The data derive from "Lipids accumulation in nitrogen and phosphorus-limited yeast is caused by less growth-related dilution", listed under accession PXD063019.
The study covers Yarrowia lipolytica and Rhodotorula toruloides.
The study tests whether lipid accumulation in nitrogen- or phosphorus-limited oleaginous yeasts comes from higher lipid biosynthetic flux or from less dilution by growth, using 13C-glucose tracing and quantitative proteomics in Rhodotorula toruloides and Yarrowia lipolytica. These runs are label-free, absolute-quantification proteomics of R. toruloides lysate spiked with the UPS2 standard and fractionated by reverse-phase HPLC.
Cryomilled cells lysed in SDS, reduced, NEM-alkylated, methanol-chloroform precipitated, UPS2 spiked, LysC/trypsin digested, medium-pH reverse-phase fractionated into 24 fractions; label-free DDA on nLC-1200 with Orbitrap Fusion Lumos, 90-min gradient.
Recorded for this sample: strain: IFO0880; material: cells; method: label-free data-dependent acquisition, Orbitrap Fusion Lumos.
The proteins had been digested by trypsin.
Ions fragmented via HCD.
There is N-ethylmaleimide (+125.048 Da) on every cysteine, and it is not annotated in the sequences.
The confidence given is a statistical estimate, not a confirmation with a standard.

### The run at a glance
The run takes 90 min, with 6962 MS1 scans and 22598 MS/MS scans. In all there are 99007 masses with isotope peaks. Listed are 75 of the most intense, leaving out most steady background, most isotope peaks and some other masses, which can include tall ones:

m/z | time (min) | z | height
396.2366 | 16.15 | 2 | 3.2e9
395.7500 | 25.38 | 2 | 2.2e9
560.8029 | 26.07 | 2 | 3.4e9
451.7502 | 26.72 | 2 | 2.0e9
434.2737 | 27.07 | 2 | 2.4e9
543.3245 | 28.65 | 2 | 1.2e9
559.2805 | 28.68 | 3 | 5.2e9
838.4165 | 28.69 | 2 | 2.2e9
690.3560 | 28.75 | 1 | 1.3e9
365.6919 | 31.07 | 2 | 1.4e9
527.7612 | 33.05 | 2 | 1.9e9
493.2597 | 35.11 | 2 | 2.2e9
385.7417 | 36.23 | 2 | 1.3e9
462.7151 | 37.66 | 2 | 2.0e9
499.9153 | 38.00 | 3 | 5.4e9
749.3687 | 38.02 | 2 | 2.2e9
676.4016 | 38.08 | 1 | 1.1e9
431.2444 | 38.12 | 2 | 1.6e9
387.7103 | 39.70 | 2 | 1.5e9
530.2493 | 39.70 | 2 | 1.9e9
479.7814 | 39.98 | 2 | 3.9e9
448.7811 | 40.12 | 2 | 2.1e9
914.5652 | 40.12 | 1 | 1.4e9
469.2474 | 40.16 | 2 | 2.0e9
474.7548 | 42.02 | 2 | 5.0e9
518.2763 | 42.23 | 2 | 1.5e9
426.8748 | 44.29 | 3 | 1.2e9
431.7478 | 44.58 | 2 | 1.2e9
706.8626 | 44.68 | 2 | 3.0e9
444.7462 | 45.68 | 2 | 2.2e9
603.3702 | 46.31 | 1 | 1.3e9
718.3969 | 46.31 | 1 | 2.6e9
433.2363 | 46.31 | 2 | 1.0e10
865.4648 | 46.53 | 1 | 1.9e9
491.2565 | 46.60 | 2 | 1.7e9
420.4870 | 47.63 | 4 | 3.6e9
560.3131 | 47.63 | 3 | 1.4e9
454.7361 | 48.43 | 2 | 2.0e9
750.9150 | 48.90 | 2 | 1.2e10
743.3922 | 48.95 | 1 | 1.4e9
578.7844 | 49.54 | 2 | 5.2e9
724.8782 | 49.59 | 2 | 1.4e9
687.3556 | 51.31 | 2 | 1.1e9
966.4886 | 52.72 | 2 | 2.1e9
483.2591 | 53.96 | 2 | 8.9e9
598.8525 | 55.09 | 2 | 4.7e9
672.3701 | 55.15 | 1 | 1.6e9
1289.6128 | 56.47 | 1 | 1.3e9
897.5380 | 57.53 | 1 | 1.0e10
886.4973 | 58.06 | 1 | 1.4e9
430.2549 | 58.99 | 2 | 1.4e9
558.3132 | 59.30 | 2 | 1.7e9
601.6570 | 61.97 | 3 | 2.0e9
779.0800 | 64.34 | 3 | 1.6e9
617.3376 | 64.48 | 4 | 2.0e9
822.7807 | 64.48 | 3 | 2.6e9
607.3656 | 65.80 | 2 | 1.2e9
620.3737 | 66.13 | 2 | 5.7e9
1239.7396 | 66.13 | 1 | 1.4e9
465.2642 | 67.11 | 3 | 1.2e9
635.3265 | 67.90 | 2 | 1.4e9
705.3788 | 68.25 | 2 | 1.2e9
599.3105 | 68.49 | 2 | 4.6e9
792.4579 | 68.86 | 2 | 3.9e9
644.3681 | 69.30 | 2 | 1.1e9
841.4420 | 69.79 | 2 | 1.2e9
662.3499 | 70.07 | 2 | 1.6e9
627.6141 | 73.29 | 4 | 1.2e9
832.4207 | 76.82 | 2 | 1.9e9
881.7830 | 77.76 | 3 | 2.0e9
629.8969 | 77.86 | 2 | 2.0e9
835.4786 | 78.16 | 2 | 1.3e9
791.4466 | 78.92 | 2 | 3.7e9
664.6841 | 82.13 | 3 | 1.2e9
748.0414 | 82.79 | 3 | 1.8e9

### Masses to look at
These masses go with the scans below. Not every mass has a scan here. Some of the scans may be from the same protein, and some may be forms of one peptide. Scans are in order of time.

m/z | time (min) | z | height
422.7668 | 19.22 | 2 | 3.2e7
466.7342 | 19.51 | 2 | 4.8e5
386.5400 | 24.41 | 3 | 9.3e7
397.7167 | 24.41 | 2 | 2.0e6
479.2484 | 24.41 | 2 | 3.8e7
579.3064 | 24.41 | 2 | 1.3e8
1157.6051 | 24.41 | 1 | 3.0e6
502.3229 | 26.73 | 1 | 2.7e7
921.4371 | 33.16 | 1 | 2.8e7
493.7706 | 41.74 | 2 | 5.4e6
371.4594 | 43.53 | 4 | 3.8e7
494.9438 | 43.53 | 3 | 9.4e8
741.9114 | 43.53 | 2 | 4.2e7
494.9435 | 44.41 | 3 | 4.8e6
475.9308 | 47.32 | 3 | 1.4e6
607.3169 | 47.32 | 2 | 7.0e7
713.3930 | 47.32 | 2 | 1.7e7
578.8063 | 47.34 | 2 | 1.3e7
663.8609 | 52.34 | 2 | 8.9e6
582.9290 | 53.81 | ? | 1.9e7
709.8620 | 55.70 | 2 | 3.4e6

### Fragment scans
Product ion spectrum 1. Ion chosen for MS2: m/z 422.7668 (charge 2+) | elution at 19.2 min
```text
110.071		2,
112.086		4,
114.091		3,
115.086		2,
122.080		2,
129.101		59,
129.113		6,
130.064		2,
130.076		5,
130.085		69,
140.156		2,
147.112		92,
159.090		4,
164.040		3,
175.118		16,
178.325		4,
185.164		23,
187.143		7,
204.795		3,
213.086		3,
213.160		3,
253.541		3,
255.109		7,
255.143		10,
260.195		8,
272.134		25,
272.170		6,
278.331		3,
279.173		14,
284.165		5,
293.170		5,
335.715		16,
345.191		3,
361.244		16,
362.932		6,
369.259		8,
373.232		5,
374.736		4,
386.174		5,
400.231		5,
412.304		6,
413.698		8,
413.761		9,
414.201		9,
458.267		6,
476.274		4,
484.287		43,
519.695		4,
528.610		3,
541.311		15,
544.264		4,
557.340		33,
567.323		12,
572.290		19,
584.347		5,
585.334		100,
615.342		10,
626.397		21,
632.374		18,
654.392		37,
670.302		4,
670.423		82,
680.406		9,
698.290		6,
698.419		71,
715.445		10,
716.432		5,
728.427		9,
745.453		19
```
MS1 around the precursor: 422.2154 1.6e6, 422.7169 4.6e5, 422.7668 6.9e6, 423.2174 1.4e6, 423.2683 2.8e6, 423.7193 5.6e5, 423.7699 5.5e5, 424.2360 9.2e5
Candidate: VIRDTIK
Confidence: 45%
Other possibilities: VIRDTLK, 45%
From: S-adenosylmethionine synthase (AAT19DRAFT_13771, A0A2T0A9U3)
What each peak is (first sequence): y1 147.11; y2 260.20; y3 361.24; y4 476.27; y5 632.37; y6 745.45; y6^2+ 373.23; b2 213.16; b3 369.26; b4 484.29; b5 585.33; b5^2+ 293.17; b6 698.42; y1-18 129.10; y1-17 130.09; y4-18 458.27; y5-17 615.34; y6-17 728.43; b5-18 567.32; b5-18^2+ 284.17; b6-18 680.41; a2 185.16; a5 557.34; a6 670.42; precursor-18^2+ 413.76; internal RD 272.13; immonium R-17 112.09; immonium R 129.11

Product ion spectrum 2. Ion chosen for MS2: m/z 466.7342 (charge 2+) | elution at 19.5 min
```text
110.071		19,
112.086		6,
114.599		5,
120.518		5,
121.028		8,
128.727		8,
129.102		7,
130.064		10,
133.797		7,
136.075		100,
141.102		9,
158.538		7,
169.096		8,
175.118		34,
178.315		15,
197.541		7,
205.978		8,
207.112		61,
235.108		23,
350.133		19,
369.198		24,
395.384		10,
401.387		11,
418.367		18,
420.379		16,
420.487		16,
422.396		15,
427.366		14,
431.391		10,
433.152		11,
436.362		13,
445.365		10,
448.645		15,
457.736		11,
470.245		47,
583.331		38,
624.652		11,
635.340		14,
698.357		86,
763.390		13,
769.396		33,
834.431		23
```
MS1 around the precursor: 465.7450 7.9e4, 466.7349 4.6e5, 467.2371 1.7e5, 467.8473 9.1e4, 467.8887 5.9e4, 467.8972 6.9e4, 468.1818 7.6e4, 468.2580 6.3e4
Candidate: unidentified

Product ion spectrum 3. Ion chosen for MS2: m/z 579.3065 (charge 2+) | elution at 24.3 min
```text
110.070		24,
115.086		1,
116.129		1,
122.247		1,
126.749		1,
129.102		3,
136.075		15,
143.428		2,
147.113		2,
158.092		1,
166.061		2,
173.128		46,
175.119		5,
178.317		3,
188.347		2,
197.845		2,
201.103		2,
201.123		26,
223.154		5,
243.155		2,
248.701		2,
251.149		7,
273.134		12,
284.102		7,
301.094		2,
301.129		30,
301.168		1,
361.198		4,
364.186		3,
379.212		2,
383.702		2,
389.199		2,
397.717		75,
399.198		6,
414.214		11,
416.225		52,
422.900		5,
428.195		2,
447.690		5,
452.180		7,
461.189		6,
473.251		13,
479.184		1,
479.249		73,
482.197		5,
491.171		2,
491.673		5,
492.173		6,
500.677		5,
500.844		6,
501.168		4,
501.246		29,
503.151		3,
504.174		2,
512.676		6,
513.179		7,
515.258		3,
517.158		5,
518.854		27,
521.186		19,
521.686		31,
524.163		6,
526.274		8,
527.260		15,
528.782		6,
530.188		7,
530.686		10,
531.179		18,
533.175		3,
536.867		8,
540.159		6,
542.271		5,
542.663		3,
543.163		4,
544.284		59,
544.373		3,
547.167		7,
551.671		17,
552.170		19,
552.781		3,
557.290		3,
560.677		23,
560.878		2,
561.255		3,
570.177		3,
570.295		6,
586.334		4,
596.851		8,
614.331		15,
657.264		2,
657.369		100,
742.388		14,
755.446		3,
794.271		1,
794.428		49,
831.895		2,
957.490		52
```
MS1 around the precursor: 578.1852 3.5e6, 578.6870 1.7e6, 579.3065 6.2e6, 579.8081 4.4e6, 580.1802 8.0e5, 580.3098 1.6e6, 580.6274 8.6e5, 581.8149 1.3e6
Candidate: TVYHIQPSGR
Confidence: 99%
From: S-adenosylmethionine synthase (AAT19DRAFT_13771, A0A2T0A9U3)
What each peak is: y1 175.12; y4 416.23; y5 544.28; y6 657.37; y7 794.43; y7^2+ 397.72; y8 957.49; y8^2+ 479.25; y9^2+ 528.78; b2 201.12; b3 364.19; b4 501.25; b5 614.33; b6 742.39; y1-17 158.09; y4-17 399.20; y5-18 526.27; y5-17 527.26; a2 173.13; a4 473.25; a5 586.33; internal HI-28 223.15; internal HI 251.15; internal YH-28 273.13; internal YH 301.13; internal HIQ 379.21; internal YHI 414.21; internal YHIQ 542.27; immonium H 110.07; immonium Y 136.08

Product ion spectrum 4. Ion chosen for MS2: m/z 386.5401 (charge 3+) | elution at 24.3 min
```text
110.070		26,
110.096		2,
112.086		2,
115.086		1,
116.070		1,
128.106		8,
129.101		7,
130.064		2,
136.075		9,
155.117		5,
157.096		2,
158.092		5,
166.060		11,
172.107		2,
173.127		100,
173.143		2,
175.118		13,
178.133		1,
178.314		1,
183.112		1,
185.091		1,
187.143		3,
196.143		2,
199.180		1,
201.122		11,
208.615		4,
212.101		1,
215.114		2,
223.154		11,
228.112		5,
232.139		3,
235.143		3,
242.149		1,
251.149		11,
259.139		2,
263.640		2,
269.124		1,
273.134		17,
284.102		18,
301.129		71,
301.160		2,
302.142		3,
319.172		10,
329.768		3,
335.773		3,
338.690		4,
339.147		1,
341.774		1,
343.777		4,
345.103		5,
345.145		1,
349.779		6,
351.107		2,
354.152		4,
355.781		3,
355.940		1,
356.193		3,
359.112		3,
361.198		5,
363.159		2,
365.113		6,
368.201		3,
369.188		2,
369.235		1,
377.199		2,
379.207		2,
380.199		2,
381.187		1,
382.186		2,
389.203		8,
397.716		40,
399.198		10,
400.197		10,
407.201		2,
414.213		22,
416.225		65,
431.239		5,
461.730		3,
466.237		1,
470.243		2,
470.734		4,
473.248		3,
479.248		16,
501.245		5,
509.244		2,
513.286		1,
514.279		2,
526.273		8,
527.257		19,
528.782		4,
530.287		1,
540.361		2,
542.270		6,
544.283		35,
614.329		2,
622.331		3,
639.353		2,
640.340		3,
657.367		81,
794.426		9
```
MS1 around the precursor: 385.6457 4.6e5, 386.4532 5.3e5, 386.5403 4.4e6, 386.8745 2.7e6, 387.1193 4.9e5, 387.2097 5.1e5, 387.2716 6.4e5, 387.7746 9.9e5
Same neutral mass as scan 3, at another charge and at about the same time. Shared peaks include that scan's y1, y4, y5, y6, y7, y7^2+, y8^2+ and y9^2+.
Candidate: TVYHIQPSGR
Confidence: 99%
From: S-adenosylmethionine synthase (AAT19DRAFT_13771, A0A2T0A9U3)
What each peak is: y1 175.12; y2 232.14; y3 319.17; y4 416.23; y4^2+ 208.62; y5 544.28; y6 657.37; y7 794.43; y7^2+ 397.72; y8^2+ 479.25; y9^2+ 528.78; b2 201.12; b4 501.25; b5 614.33; y1-17 158.09; y2-17 215.11; y3-18 301.16; y3-17 302.14; y4-17 399.20; y5-18 526.27; y5-17 527.26; y5-18^2+ 263.64; y6-18 639.35; y6-17 640.34; y7-17^2+ 389.20; y8-18^2+ 470.24; y8-17^2+ 470.73; b2-18 183.11; a2 173.13; a4 473.25; internal PS-28 157.10; internal PS 185.09; internal HI-28 223.15; internal IQ 242.15; internal HI 251.15; internal YH-28 273.13; internal YH 301.13; internal HIQ 379.21; internal VYH 400.20; internal YHI 414.21; internal YHIQ 542.27; immonium H 110.07; immonium R-17 112.09; immonium Y 136.08

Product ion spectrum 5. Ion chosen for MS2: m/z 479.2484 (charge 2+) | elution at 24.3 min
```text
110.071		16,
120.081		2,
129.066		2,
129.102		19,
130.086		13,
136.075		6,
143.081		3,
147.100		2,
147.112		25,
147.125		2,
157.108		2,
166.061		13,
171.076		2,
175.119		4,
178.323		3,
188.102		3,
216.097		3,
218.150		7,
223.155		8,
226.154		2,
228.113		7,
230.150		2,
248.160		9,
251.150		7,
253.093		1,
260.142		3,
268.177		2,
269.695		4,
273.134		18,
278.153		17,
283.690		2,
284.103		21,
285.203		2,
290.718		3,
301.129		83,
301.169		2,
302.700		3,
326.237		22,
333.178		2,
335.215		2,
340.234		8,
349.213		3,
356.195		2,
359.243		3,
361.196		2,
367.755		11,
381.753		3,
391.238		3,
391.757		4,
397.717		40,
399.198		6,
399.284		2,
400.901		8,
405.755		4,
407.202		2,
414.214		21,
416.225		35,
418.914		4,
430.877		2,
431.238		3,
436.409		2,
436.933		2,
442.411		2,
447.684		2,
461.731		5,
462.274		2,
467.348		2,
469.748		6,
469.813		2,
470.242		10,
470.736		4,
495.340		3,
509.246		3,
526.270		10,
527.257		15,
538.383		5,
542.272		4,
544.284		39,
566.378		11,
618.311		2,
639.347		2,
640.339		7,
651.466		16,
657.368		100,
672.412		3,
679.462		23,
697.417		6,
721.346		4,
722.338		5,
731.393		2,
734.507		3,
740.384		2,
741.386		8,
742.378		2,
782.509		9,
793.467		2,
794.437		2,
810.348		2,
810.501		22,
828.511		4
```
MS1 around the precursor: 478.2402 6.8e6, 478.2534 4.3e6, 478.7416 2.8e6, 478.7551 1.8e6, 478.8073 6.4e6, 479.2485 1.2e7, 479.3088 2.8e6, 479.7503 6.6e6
Against scan 3, the neutral mass is about 200.12 Da lighter. The two peak together, so the shorter may have broken off the longer in the ion source. Recurring here: scan 3's y1, y4, y5, y6 and y7^2+. Moved by the same mass: that scan's b4 to 301.13 (b2 here), b5 to 414.21 (b3 here), b6 to 542.27 (b4 here).
Candidate: YHIQPSGR
Confidence: 99%
From: S-adenosylmethionine synthase (AAT19DRAFT_13771, A0A2T0A9U3)
What each peak is: y1 175.12; y4 416.23; y5 544.28; y6 657.37; y7^2+ 397.72; b2 301.13; b3 414.21; b4 542.27; y1-18 157.11; y4-17 399.20; y5-18 526.27; y5-17 527.26; y6-17 640.34; a2 273.13; precursor-18^2+ 470.24; precursor-17^2+ 470.74; internal HI-28 223.16; internal HI 251.15; immonium H 110.07; immonium Y 136.08

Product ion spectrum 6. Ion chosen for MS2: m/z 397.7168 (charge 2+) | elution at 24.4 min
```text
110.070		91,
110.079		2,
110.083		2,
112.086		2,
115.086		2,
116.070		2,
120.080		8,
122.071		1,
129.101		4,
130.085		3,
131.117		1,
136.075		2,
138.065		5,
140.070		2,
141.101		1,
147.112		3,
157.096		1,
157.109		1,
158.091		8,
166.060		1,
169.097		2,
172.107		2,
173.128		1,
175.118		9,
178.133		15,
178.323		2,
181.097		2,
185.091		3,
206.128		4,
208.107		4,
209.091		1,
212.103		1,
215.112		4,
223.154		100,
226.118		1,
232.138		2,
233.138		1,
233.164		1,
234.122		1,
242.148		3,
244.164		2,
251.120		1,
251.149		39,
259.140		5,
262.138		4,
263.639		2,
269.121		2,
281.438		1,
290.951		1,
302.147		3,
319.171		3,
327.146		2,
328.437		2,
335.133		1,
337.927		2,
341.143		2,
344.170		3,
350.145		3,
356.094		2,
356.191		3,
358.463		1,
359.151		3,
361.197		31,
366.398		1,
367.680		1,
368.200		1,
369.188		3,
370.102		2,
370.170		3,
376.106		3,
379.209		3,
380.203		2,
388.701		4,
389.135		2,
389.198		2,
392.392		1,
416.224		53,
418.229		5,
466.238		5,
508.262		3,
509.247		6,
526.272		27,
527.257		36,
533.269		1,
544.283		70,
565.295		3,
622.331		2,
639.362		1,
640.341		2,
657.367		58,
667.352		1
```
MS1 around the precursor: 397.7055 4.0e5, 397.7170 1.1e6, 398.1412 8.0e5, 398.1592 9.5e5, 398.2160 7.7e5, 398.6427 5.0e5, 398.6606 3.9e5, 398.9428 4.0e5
Compared with scan 5, the neutral mass is about 163.06 Da lighter. The two peak together, so the shorter may have broken off the longer in the ion source. Shared peaks include scan 5's y1, y4, y5 and y6. Shifted by that mass: scan 5's b3 to 251.15 (b2 here), b4 to 379.21 (b3 here).
Candidate: HIQPSGR
Confidence: 99%
From: S-adenosylmethionine synthase (AAT19DRAFT_13771, A0A2T0A9U3)
What each peak is: y1 175.12; y2 232.14; y3 319.17; y4 416.22; y5 544.28; y6 657.37; b2 251.15; b3 379.21; y1-18 157.11; y1-17 158.09; y2-17 215.11; y3-17 302.15; y5-18 526.27; y5-17 527.26; y5-18^2+ 263.64; y6-18 639.36; y6-17 640.34; b2-18 233.14; b3-18 361.20; a2 223.15; precursor-17^2+ 389.20; internal PS-28 157.10; internal PS 185.09; internal QP 226.12; internal IQ 242.15; internal QPSG 370.17; immonium H 110.07; immonium R-17 112.09

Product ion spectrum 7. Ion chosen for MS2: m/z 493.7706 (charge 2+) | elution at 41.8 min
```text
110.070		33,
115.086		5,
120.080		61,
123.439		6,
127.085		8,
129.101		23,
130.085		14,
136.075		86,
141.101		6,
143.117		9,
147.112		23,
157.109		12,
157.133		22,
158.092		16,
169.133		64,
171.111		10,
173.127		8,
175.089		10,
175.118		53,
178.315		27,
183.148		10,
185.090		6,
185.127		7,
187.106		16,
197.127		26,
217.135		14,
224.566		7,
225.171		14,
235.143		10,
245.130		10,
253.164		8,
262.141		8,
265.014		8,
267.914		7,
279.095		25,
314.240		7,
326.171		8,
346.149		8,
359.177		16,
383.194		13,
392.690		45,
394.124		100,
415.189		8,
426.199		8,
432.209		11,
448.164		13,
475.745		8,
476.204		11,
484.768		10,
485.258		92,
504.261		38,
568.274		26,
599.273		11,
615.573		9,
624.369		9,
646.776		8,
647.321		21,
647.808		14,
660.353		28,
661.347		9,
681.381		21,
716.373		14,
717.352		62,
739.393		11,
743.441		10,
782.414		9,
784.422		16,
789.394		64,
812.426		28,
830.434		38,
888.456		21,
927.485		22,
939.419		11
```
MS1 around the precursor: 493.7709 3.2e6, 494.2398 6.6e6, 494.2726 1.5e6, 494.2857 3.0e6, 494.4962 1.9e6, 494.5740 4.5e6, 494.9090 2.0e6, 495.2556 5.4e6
Candidate: RLPAWGMR
Confidence: 75%
From: RNA helicase (RHTO0S_03e09934g, A0A061AMY7), if the peptide is right
What each peak is: y1 175.12; y6 717.35; y6^2+ 359.18; y7 830.43; b5 624.37; b6 681.38; b7 812.43; y1-18 157.11; y1-17 158.09; y3-17 346.15; b2-17 253.16; precursor-18^2+ 484.77; precursor-17^2+ 485.26

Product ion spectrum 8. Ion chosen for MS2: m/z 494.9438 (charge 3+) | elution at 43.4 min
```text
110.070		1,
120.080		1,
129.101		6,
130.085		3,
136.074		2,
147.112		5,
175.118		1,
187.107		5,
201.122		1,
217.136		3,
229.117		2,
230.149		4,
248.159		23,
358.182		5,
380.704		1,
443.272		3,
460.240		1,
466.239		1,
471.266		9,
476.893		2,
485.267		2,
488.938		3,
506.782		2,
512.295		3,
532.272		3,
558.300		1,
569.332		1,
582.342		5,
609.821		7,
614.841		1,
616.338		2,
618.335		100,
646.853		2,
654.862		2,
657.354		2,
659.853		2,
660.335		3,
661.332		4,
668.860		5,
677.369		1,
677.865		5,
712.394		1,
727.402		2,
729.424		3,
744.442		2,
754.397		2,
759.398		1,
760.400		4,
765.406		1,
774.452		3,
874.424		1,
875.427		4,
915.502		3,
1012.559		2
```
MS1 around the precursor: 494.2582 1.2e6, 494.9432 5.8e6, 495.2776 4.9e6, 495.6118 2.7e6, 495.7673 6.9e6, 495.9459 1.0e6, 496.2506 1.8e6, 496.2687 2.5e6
Candidate: RSNLPWLRPDTK
Confidence: 99%
From: S-adenosylmethionine synthase (AAT19DRAFT_13771, A0A2T0A9U3)
What each peak is: y1 147.11; y2 248.16; y4 460.24; y5 616.34; y6 729.42; y7 915.50; y8 1012.56; y8^2+ 506.78; b3 358.18; b4 471.27; b6 754.40; b8^2+ 512.30; b10^2+ 618.34; b11^2+ 668.86; y1-18 129.10; y1-17 130.09; y2-18 230.15; y6-17 712.39; b10-17^2+ 609.82; b11-18^2+ 659.85; a4 443.27; precursor-18^3+ 488.94; internal PWLRPD 765.41

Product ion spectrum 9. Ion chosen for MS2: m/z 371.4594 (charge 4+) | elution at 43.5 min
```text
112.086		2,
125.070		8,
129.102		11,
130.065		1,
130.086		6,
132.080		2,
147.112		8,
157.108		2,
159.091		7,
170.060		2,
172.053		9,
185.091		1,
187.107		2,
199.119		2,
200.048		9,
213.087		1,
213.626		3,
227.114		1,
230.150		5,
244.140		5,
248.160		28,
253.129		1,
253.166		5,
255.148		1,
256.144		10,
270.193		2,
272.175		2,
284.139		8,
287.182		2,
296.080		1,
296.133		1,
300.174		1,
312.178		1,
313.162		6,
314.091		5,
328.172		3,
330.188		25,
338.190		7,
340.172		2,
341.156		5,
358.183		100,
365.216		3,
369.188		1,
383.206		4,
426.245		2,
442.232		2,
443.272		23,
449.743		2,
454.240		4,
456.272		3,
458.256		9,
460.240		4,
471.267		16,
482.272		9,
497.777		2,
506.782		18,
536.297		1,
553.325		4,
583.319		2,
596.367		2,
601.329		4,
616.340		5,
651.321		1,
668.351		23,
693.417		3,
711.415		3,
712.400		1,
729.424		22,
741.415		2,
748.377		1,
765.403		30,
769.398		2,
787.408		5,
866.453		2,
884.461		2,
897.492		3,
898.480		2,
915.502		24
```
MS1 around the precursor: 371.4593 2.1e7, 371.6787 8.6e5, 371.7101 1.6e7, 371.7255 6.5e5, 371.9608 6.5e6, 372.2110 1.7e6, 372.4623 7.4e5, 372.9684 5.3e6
The same neutral mass as scan 8, at another charge and at about the same time. Shared peaks include that scan's b4, y1, y2, y4, y5, y6, y7 and y8^2+.
Candidate: RSNLPWLRPDTK
Confidence: 99%
From: S-adenosylmethionine synthase (AAT19DRAFT_13771, A0A2T0A9U3)
What each peak is: y1 147.11; y2 248.16; y4 460.24; y5 616.34; y6 729.42; y6^2+ 365.22; y7 915.50; y7^2+ 458.26; y8^2+ 506.78; y8^3+ 338.19; b2 244.14; b3 358.18; b4 471.27; y1-18 129.10; y1-17 130.09; y2-18 230.15; y4-18 442.23; y6-18 711.42; y6-17 712.40; y7-18 897.49; y7-17 898.48; y7-17^2+ 449.74; y8-18^2+ 497.78; b2-17 227.11; b3-18 340.17; b3-17 341.16; b4-17 454.24; b6-17^2+ 369.19; a3 330.19; a4 443.27; internal PD-28 185.09; internal PD 213.09; internal PW-28 256.14; internal LR 270.19; internal PW 284.14; internal WLR 456.27; internal LRPD 482.27; internal PWLR 553.33; internal PWLRPD 765.40; immonium R-17 112.09; immonium W 159.09

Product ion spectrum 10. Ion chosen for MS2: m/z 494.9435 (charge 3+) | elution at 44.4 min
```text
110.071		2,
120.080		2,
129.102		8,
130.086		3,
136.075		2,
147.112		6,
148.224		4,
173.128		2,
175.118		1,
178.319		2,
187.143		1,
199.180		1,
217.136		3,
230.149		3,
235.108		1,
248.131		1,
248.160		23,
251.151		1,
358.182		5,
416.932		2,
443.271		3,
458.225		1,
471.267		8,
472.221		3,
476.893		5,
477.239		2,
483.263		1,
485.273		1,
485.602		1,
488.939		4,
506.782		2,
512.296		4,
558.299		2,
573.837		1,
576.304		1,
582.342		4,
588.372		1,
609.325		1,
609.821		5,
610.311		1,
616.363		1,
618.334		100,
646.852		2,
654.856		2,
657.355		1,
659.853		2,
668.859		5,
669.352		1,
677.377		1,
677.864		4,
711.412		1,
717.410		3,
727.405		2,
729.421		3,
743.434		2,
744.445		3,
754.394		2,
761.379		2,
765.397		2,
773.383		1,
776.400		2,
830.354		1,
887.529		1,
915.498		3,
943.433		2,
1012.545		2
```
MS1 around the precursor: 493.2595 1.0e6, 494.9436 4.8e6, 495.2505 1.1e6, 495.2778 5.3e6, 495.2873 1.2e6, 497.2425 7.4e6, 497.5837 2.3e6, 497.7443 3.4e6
The same neutral mass as scan 9, in a different charge state. Recurring here: scan 9's b3, b4, y1, y2, y6, y7 and y8^2+.
Candidate: RSNLPWLRPDTK
Confidence: 99%
From: S-adenosylmethionine synthase (AAT19DRAFT_13771, A0A2T0A9U3)
What each peak is: y1 147.11; y2 248.16; y6 729.42; y7 915.50; y8 1012.55; y8^2+ 506.78; b3 358.18; b4 471.27; b6 754.39; b8^2+ 512.30; b10^2+ 618.33; b11^2+ 668.86; y1-18 129.10; y1-17 130.09; y2-18 230.15; y6-18 711.41; y11-18^2+ 654.86; b10-18^2+ 609.33; b10-17^2+ 609.82; b11-18^2+ 659.85; a4 443.27; precursor-18^3+ 488.94

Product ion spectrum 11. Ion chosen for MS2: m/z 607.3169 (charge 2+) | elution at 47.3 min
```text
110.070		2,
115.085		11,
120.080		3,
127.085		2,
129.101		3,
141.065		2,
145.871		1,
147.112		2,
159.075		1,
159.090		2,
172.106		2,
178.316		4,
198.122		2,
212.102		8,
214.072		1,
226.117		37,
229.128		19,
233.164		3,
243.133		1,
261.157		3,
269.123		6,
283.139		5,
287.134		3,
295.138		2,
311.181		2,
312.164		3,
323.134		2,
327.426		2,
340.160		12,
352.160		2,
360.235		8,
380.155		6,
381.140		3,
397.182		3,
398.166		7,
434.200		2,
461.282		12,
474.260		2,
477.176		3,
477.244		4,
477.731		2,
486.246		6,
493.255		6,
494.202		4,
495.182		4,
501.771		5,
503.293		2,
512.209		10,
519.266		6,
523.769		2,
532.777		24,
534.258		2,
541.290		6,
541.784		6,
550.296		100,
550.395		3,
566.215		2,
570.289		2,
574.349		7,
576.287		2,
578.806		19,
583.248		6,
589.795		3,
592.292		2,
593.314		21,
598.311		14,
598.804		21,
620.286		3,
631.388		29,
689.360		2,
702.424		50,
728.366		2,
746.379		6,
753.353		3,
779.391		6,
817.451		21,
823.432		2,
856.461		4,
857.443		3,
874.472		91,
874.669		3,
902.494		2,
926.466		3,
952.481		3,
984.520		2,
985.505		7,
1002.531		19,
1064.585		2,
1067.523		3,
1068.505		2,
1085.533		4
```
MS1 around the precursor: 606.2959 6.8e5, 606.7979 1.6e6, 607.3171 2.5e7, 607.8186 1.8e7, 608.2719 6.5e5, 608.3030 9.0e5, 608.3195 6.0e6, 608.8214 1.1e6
Candidate: GGPQGDAGLTGRK
Confidence: 99%
From: S-adenosylmethionine synthase (AAT19DRAFT_13771, A0A2T0A9U3)
What each peak is: y1 147.11; y3 360.24; y4 461.28; y6 631.39; y7 702.42; y8 817.45; y9 874.47; y10 1002.53; y10^2+ 501.77; y11^2+ 550.30; y12^2+ 578.81; b3 212.10; b4 340.16; b5 397.18; b6 512.21; b7 583.25; b9 753.35; b12 1067.52; y1-18 129.10; y9-18 856.46; y9-17 857.44; y10-18 984.52; y10-17 985.51; y10-17^2+ 493.26; y11-18^2+ 541.29; y11-17^2+ 541.78; y12-17^2+ 570.29; b4-17 323.13; b5-17 380.16; b6-18 494.20; b6-17 495.18; b7-17 566.22; a4 312.16; precursor-18^2+ 598.31; precursor-17^2+ 598.80; internal TG-18 141.07; internal TG 159.08; internal PQ-28 198.12; internal PQ 226.12; internal GPQ 283.14; internal PQGD 398.17

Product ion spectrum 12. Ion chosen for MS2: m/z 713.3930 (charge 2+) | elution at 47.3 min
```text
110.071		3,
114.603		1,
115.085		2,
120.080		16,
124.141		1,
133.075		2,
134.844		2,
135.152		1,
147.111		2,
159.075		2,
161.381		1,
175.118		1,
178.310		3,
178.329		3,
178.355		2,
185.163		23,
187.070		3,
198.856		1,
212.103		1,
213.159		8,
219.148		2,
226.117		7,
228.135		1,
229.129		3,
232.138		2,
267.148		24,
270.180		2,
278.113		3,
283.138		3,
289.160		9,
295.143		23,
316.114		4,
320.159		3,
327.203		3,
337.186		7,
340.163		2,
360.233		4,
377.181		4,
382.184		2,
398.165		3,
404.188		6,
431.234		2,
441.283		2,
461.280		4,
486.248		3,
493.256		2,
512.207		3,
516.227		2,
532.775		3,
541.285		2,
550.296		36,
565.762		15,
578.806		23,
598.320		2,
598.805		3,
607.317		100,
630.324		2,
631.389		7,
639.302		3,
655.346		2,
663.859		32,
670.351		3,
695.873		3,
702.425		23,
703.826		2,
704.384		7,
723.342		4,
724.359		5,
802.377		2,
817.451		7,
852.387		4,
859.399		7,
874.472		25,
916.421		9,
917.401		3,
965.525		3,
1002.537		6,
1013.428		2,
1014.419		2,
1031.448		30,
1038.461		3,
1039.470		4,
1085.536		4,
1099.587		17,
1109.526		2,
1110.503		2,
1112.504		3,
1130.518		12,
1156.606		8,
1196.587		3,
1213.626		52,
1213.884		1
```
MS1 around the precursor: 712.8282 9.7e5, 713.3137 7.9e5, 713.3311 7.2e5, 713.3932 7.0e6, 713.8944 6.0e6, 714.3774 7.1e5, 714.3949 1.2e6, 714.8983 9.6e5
Relative to scan 11, this peptide measures about 212.15 Da heavier. The two peak together, so the shorter may have broken off the longer in the ion source. The peaks in common include scan 11's y4, y6, y7, y8, y9, y10, y11^2+ and y12^2+. Shifted by that mass: scan 11's b6 to 724.36 (b8 here).
Candidate: VIGGPQGDAGLTGRK
Confidence: 99%
From: S-adenosylmethionine synthase (AAT19DRAFT_13771, A0A2T0A9U3)
What each peak is: y1 147.11; y3 360.23; y4 461.28; y6 631.39; y7 702.43; y8 817.45; y9 874.47; y10 1002.54; y11 1099.59; y11^2+ 550.30; y12 1156.61; y12^2+ 578.81; y13 1213.63; y13^2+ 607.32; y14^2+ 663.86; b2 213.16; b3 270.18; b4 327.20; b8 724.36; y10-17^2+ 493.26; y11-18^2+ 541.29; y13-17^2+ 598.81; y14-17^2+ 655.35; a2 185.16; precursor-18^2+ 704.38; internal TG 159.08; internal DA 187.07; internal GGP 212.10; internal PQ 226.12; internal IGG 228.14; internal GPQ 283.14; internal GGPQ 340.16; internal PQGD 398.17

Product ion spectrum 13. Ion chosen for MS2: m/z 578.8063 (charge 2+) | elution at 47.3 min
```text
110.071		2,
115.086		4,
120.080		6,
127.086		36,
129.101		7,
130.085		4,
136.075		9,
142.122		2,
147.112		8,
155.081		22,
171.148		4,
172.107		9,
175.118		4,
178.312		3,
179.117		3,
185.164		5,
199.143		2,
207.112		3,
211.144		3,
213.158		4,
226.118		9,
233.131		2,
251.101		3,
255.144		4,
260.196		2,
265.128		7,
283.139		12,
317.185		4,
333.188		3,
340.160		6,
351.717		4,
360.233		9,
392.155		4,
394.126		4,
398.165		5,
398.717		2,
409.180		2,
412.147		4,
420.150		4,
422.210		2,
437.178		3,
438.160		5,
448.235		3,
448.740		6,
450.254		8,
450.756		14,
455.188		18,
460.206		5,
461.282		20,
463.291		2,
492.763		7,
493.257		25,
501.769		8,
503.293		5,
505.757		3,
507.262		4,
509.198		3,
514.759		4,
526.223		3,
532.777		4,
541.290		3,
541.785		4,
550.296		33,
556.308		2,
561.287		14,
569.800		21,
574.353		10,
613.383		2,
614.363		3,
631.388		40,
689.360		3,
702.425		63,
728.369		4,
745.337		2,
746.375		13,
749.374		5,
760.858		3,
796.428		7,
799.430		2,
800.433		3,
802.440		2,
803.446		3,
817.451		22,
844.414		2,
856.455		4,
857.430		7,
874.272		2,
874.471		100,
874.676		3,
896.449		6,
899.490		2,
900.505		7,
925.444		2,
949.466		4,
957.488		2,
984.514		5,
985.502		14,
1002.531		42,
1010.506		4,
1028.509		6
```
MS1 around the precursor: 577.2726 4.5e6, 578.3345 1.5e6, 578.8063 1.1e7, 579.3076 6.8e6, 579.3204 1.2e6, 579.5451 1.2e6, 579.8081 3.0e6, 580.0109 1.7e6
Compared with scan 11, the neutral mass is about 57.02 Da lighter. The two peak together, so the shorter may have broken off the longer in the ion source. The peaks in common include scan 11's y4, y6, y7, y8, y9, y10, y10^2+ and y11^2+. Moved by the same mass: scan 11's b3 to 155.08 (b2 here), b4 to 283.14 (b3 here), b5 to 340.16 (b4 here), b6 to 455.19 (b5 here), b7 to 526.22 (b6 here).
Candidate: GPQGDAGLTGRK
Confidence: 99%
From: S-adenosylmethionine synthase (AAT19DRAFT_13771, A0A2T0A9U3)
What each peak is: y1 147.11; y3 360.23; y4 461.28; y6 631.39; y7 702.43; y7^2+ 351.72; y8 817.45; y9 874.47; y10 1002.53; y10^2+ 501.77; y11^2+ 550.30; b2 155.08; b3 283.14; b4 340.16; b5 455.19; b6 526.22; b11 1010.51; b11^2+ 505.76; y1-18 129.10; y1-17 130.09; y6-18 613.38; y6-17 614.36; y8-17 800.43; y9-18 856.46; y10-18 984.51; y10-17 985.50; y10-18^2+ 492.76; y10-17^2+ 493.26; y11-18^2+ 541.29; y11-17^2+ 541.79; b3-18 265.13; b5-18 437.18; b5-17 438.16; b6-17 509.20; a2 127.09; a3 255.14; precursor-18^2+ 569.80; internal PQ 226.12; internal PQGD 398.17

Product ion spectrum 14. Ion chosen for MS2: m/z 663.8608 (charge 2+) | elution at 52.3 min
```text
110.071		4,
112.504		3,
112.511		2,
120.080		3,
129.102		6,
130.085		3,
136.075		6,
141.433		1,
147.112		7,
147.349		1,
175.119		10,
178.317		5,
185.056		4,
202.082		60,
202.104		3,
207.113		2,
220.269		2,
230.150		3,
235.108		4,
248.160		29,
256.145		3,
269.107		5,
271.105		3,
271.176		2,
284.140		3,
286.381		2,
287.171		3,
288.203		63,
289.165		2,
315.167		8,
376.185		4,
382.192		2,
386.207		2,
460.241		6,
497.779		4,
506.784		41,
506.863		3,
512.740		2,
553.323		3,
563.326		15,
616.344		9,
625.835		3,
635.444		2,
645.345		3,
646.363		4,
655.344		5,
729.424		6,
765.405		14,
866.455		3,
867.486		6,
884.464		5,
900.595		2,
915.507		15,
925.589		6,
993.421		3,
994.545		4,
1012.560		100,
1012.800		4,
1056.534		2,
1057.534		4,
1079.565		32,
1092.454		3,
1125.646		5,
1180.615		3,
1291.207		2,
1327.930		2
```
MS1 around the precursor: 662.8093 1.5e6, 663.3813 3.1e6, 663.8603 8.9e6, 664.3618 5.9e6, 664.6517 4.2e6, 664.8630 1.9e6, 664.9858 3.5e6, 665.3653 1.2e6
Relative to scan 9, this peptide measures about 156.10 Da lighter. Shared peaks include scan 9's y1, y2, y4, y5, y6, y7 and y8^2+. Moved by the same mass: that scan's b3 to 202.08 (b2 here), b4 to 315.17 (b3 here).
Candidate: SNLPWLRPDTK
Confidence: 99%
From: S-adenosylmethionine synthase (AAT19DRAFT_13771, A0A2T0A9U3)
What each peak is: y1 147.11; y2 248.16; y4 460.24; y5 616.34; y6 729.42; y7 915.51; y8 1012.56; y8^2+ 506.78; y9 1125.65; y9^2+ 563.33; b2 202.08; b3 315.17; b7 867.49; b9 1079.57; b10 1180.62; y1-18 129.10; y1-17 130.09; y2-18 230.15; y8-18 994.55; y8-18^2+ 497.78; b2-17 185.06; a3 287.17; precursor-17^2+ 655.34; internal PW-28 256.15; internal PW 284.14; internal PWLR 553.32; internal PWLRPD 765.41

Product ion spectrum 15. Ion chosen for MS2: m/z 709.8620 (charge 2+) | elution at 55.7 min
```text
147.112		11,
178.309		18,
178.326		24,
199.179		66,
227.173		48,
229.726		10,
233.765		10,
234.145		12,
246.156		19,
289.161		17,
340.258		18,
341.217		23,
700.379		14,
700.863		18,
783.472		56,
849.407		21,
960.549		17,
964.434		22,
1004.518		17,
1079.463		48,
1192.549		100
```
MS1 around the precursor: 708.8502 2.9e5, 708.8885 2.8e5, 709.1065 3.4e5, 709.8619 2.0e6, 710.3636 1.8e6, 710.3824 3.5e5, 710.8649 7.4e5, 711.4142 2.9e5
Candidate: LILDDQMVEQSK
Confidence: 99%
From: Zn(2)-C6 fungal-type domain-containing protein (AAT19DRAFT_16354, A0A2T0A354)
What each peak is: y1 147.11; y2 234.15; y7 849.41; y8 964.43; y9 1079.46; y10 1192.55; b2 227.17; b3 340.26; a2 199.18; precursor-18^2+ 700.86

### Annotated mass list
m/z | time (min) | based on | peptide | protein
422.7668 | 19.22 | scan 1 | VIRDTIK (I or L uncertain) | S-adenosylmethionine synthase (A0A2T0A9U3)
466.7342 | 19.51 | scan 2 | unknown | -
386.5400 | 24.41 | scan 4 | TVYHIQPSGR | S-adenosylmethionine synthase (A0A2T0A9U3)
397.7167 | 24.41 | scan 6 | HIQPSGR | S-adenosylmethionine synthase (A0A2T0A9U3)
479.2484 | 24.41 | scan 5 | YHIQPSGR | S-adenosylmethionine synthase (A0A2T0A9U3)
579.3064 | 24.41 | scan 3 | TVYHIQPSGR | S-adenosylmethionine synthase (A0A2T0A9U3)
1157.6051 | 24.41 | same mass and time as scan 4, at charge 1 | TVYHIQPSGR | S-adenosylmethionine synthase (A0A2T0A9U3)
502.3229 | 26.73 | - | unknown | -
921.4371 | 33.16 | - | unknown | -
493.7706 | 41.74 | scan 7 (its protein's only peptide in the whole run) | RLPAWGMR (uncertain) | RNA helicase (A0A061AMY7), if the peptide is right (rests on one peptide)
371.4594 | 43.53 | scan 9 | RSNLPWLRPDTK | S-adenosylmethionine synthase (A0A2T0A9U3)
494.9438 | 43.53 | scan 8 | RSNLPWLRPDTK | S-adenosylmethionine synthase (A0A2T0A9U3)
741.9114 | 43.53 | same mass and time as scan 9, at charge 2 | RSNLPWLRPDTK | S-adenosylmethionine synthase (A0A2T0A9U3)
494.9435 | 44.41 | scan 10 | RSNLPWLRPDTK | S-adenosylmethionine synthase (A0A2T0A9U3)
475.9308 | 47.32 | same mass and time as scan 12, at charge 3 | VIGGPQGDAGLTGRK | S-adenosylmethionine synthase (A0A2T0A9U3)
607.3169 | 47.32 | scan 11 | GGPQGDAGLTGRK | S-adenosylmethionine synthase (A0A2T0A9U3)
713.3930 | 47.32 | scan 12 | VIGGPQGDAGLTGRK | S-adenosylmethionine synthase (A0A2T0A9U3)
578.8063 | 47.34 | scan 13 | GPQGDAGLTGRK | S-adenosylmethionine synthase (A0A2T0A9U3)
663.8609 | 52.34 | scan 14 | SNLPWLRPDTK | S-adenosylmethionine synthase (A0A2T0A9U3)
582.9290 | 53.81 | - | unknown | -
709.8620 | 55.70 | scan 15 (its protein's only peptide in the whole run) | LILDDQMVEQSK | Zn(2)-C6 fungal-type domain-containing protein (A0A2T0A354) (rests on one peptide)

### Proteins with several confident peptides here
- Scans 1, 3, 4, 5, 6, 8, 9, 10, 11, 12, 13 and 14: 9 peptides of S-adenosylmethionine synthase (AAT19DRAFT_13771, A0A2T0A9U3). These scans cover residues 111-117, 197-208, 268-277 and 279-293 of its 425 residues.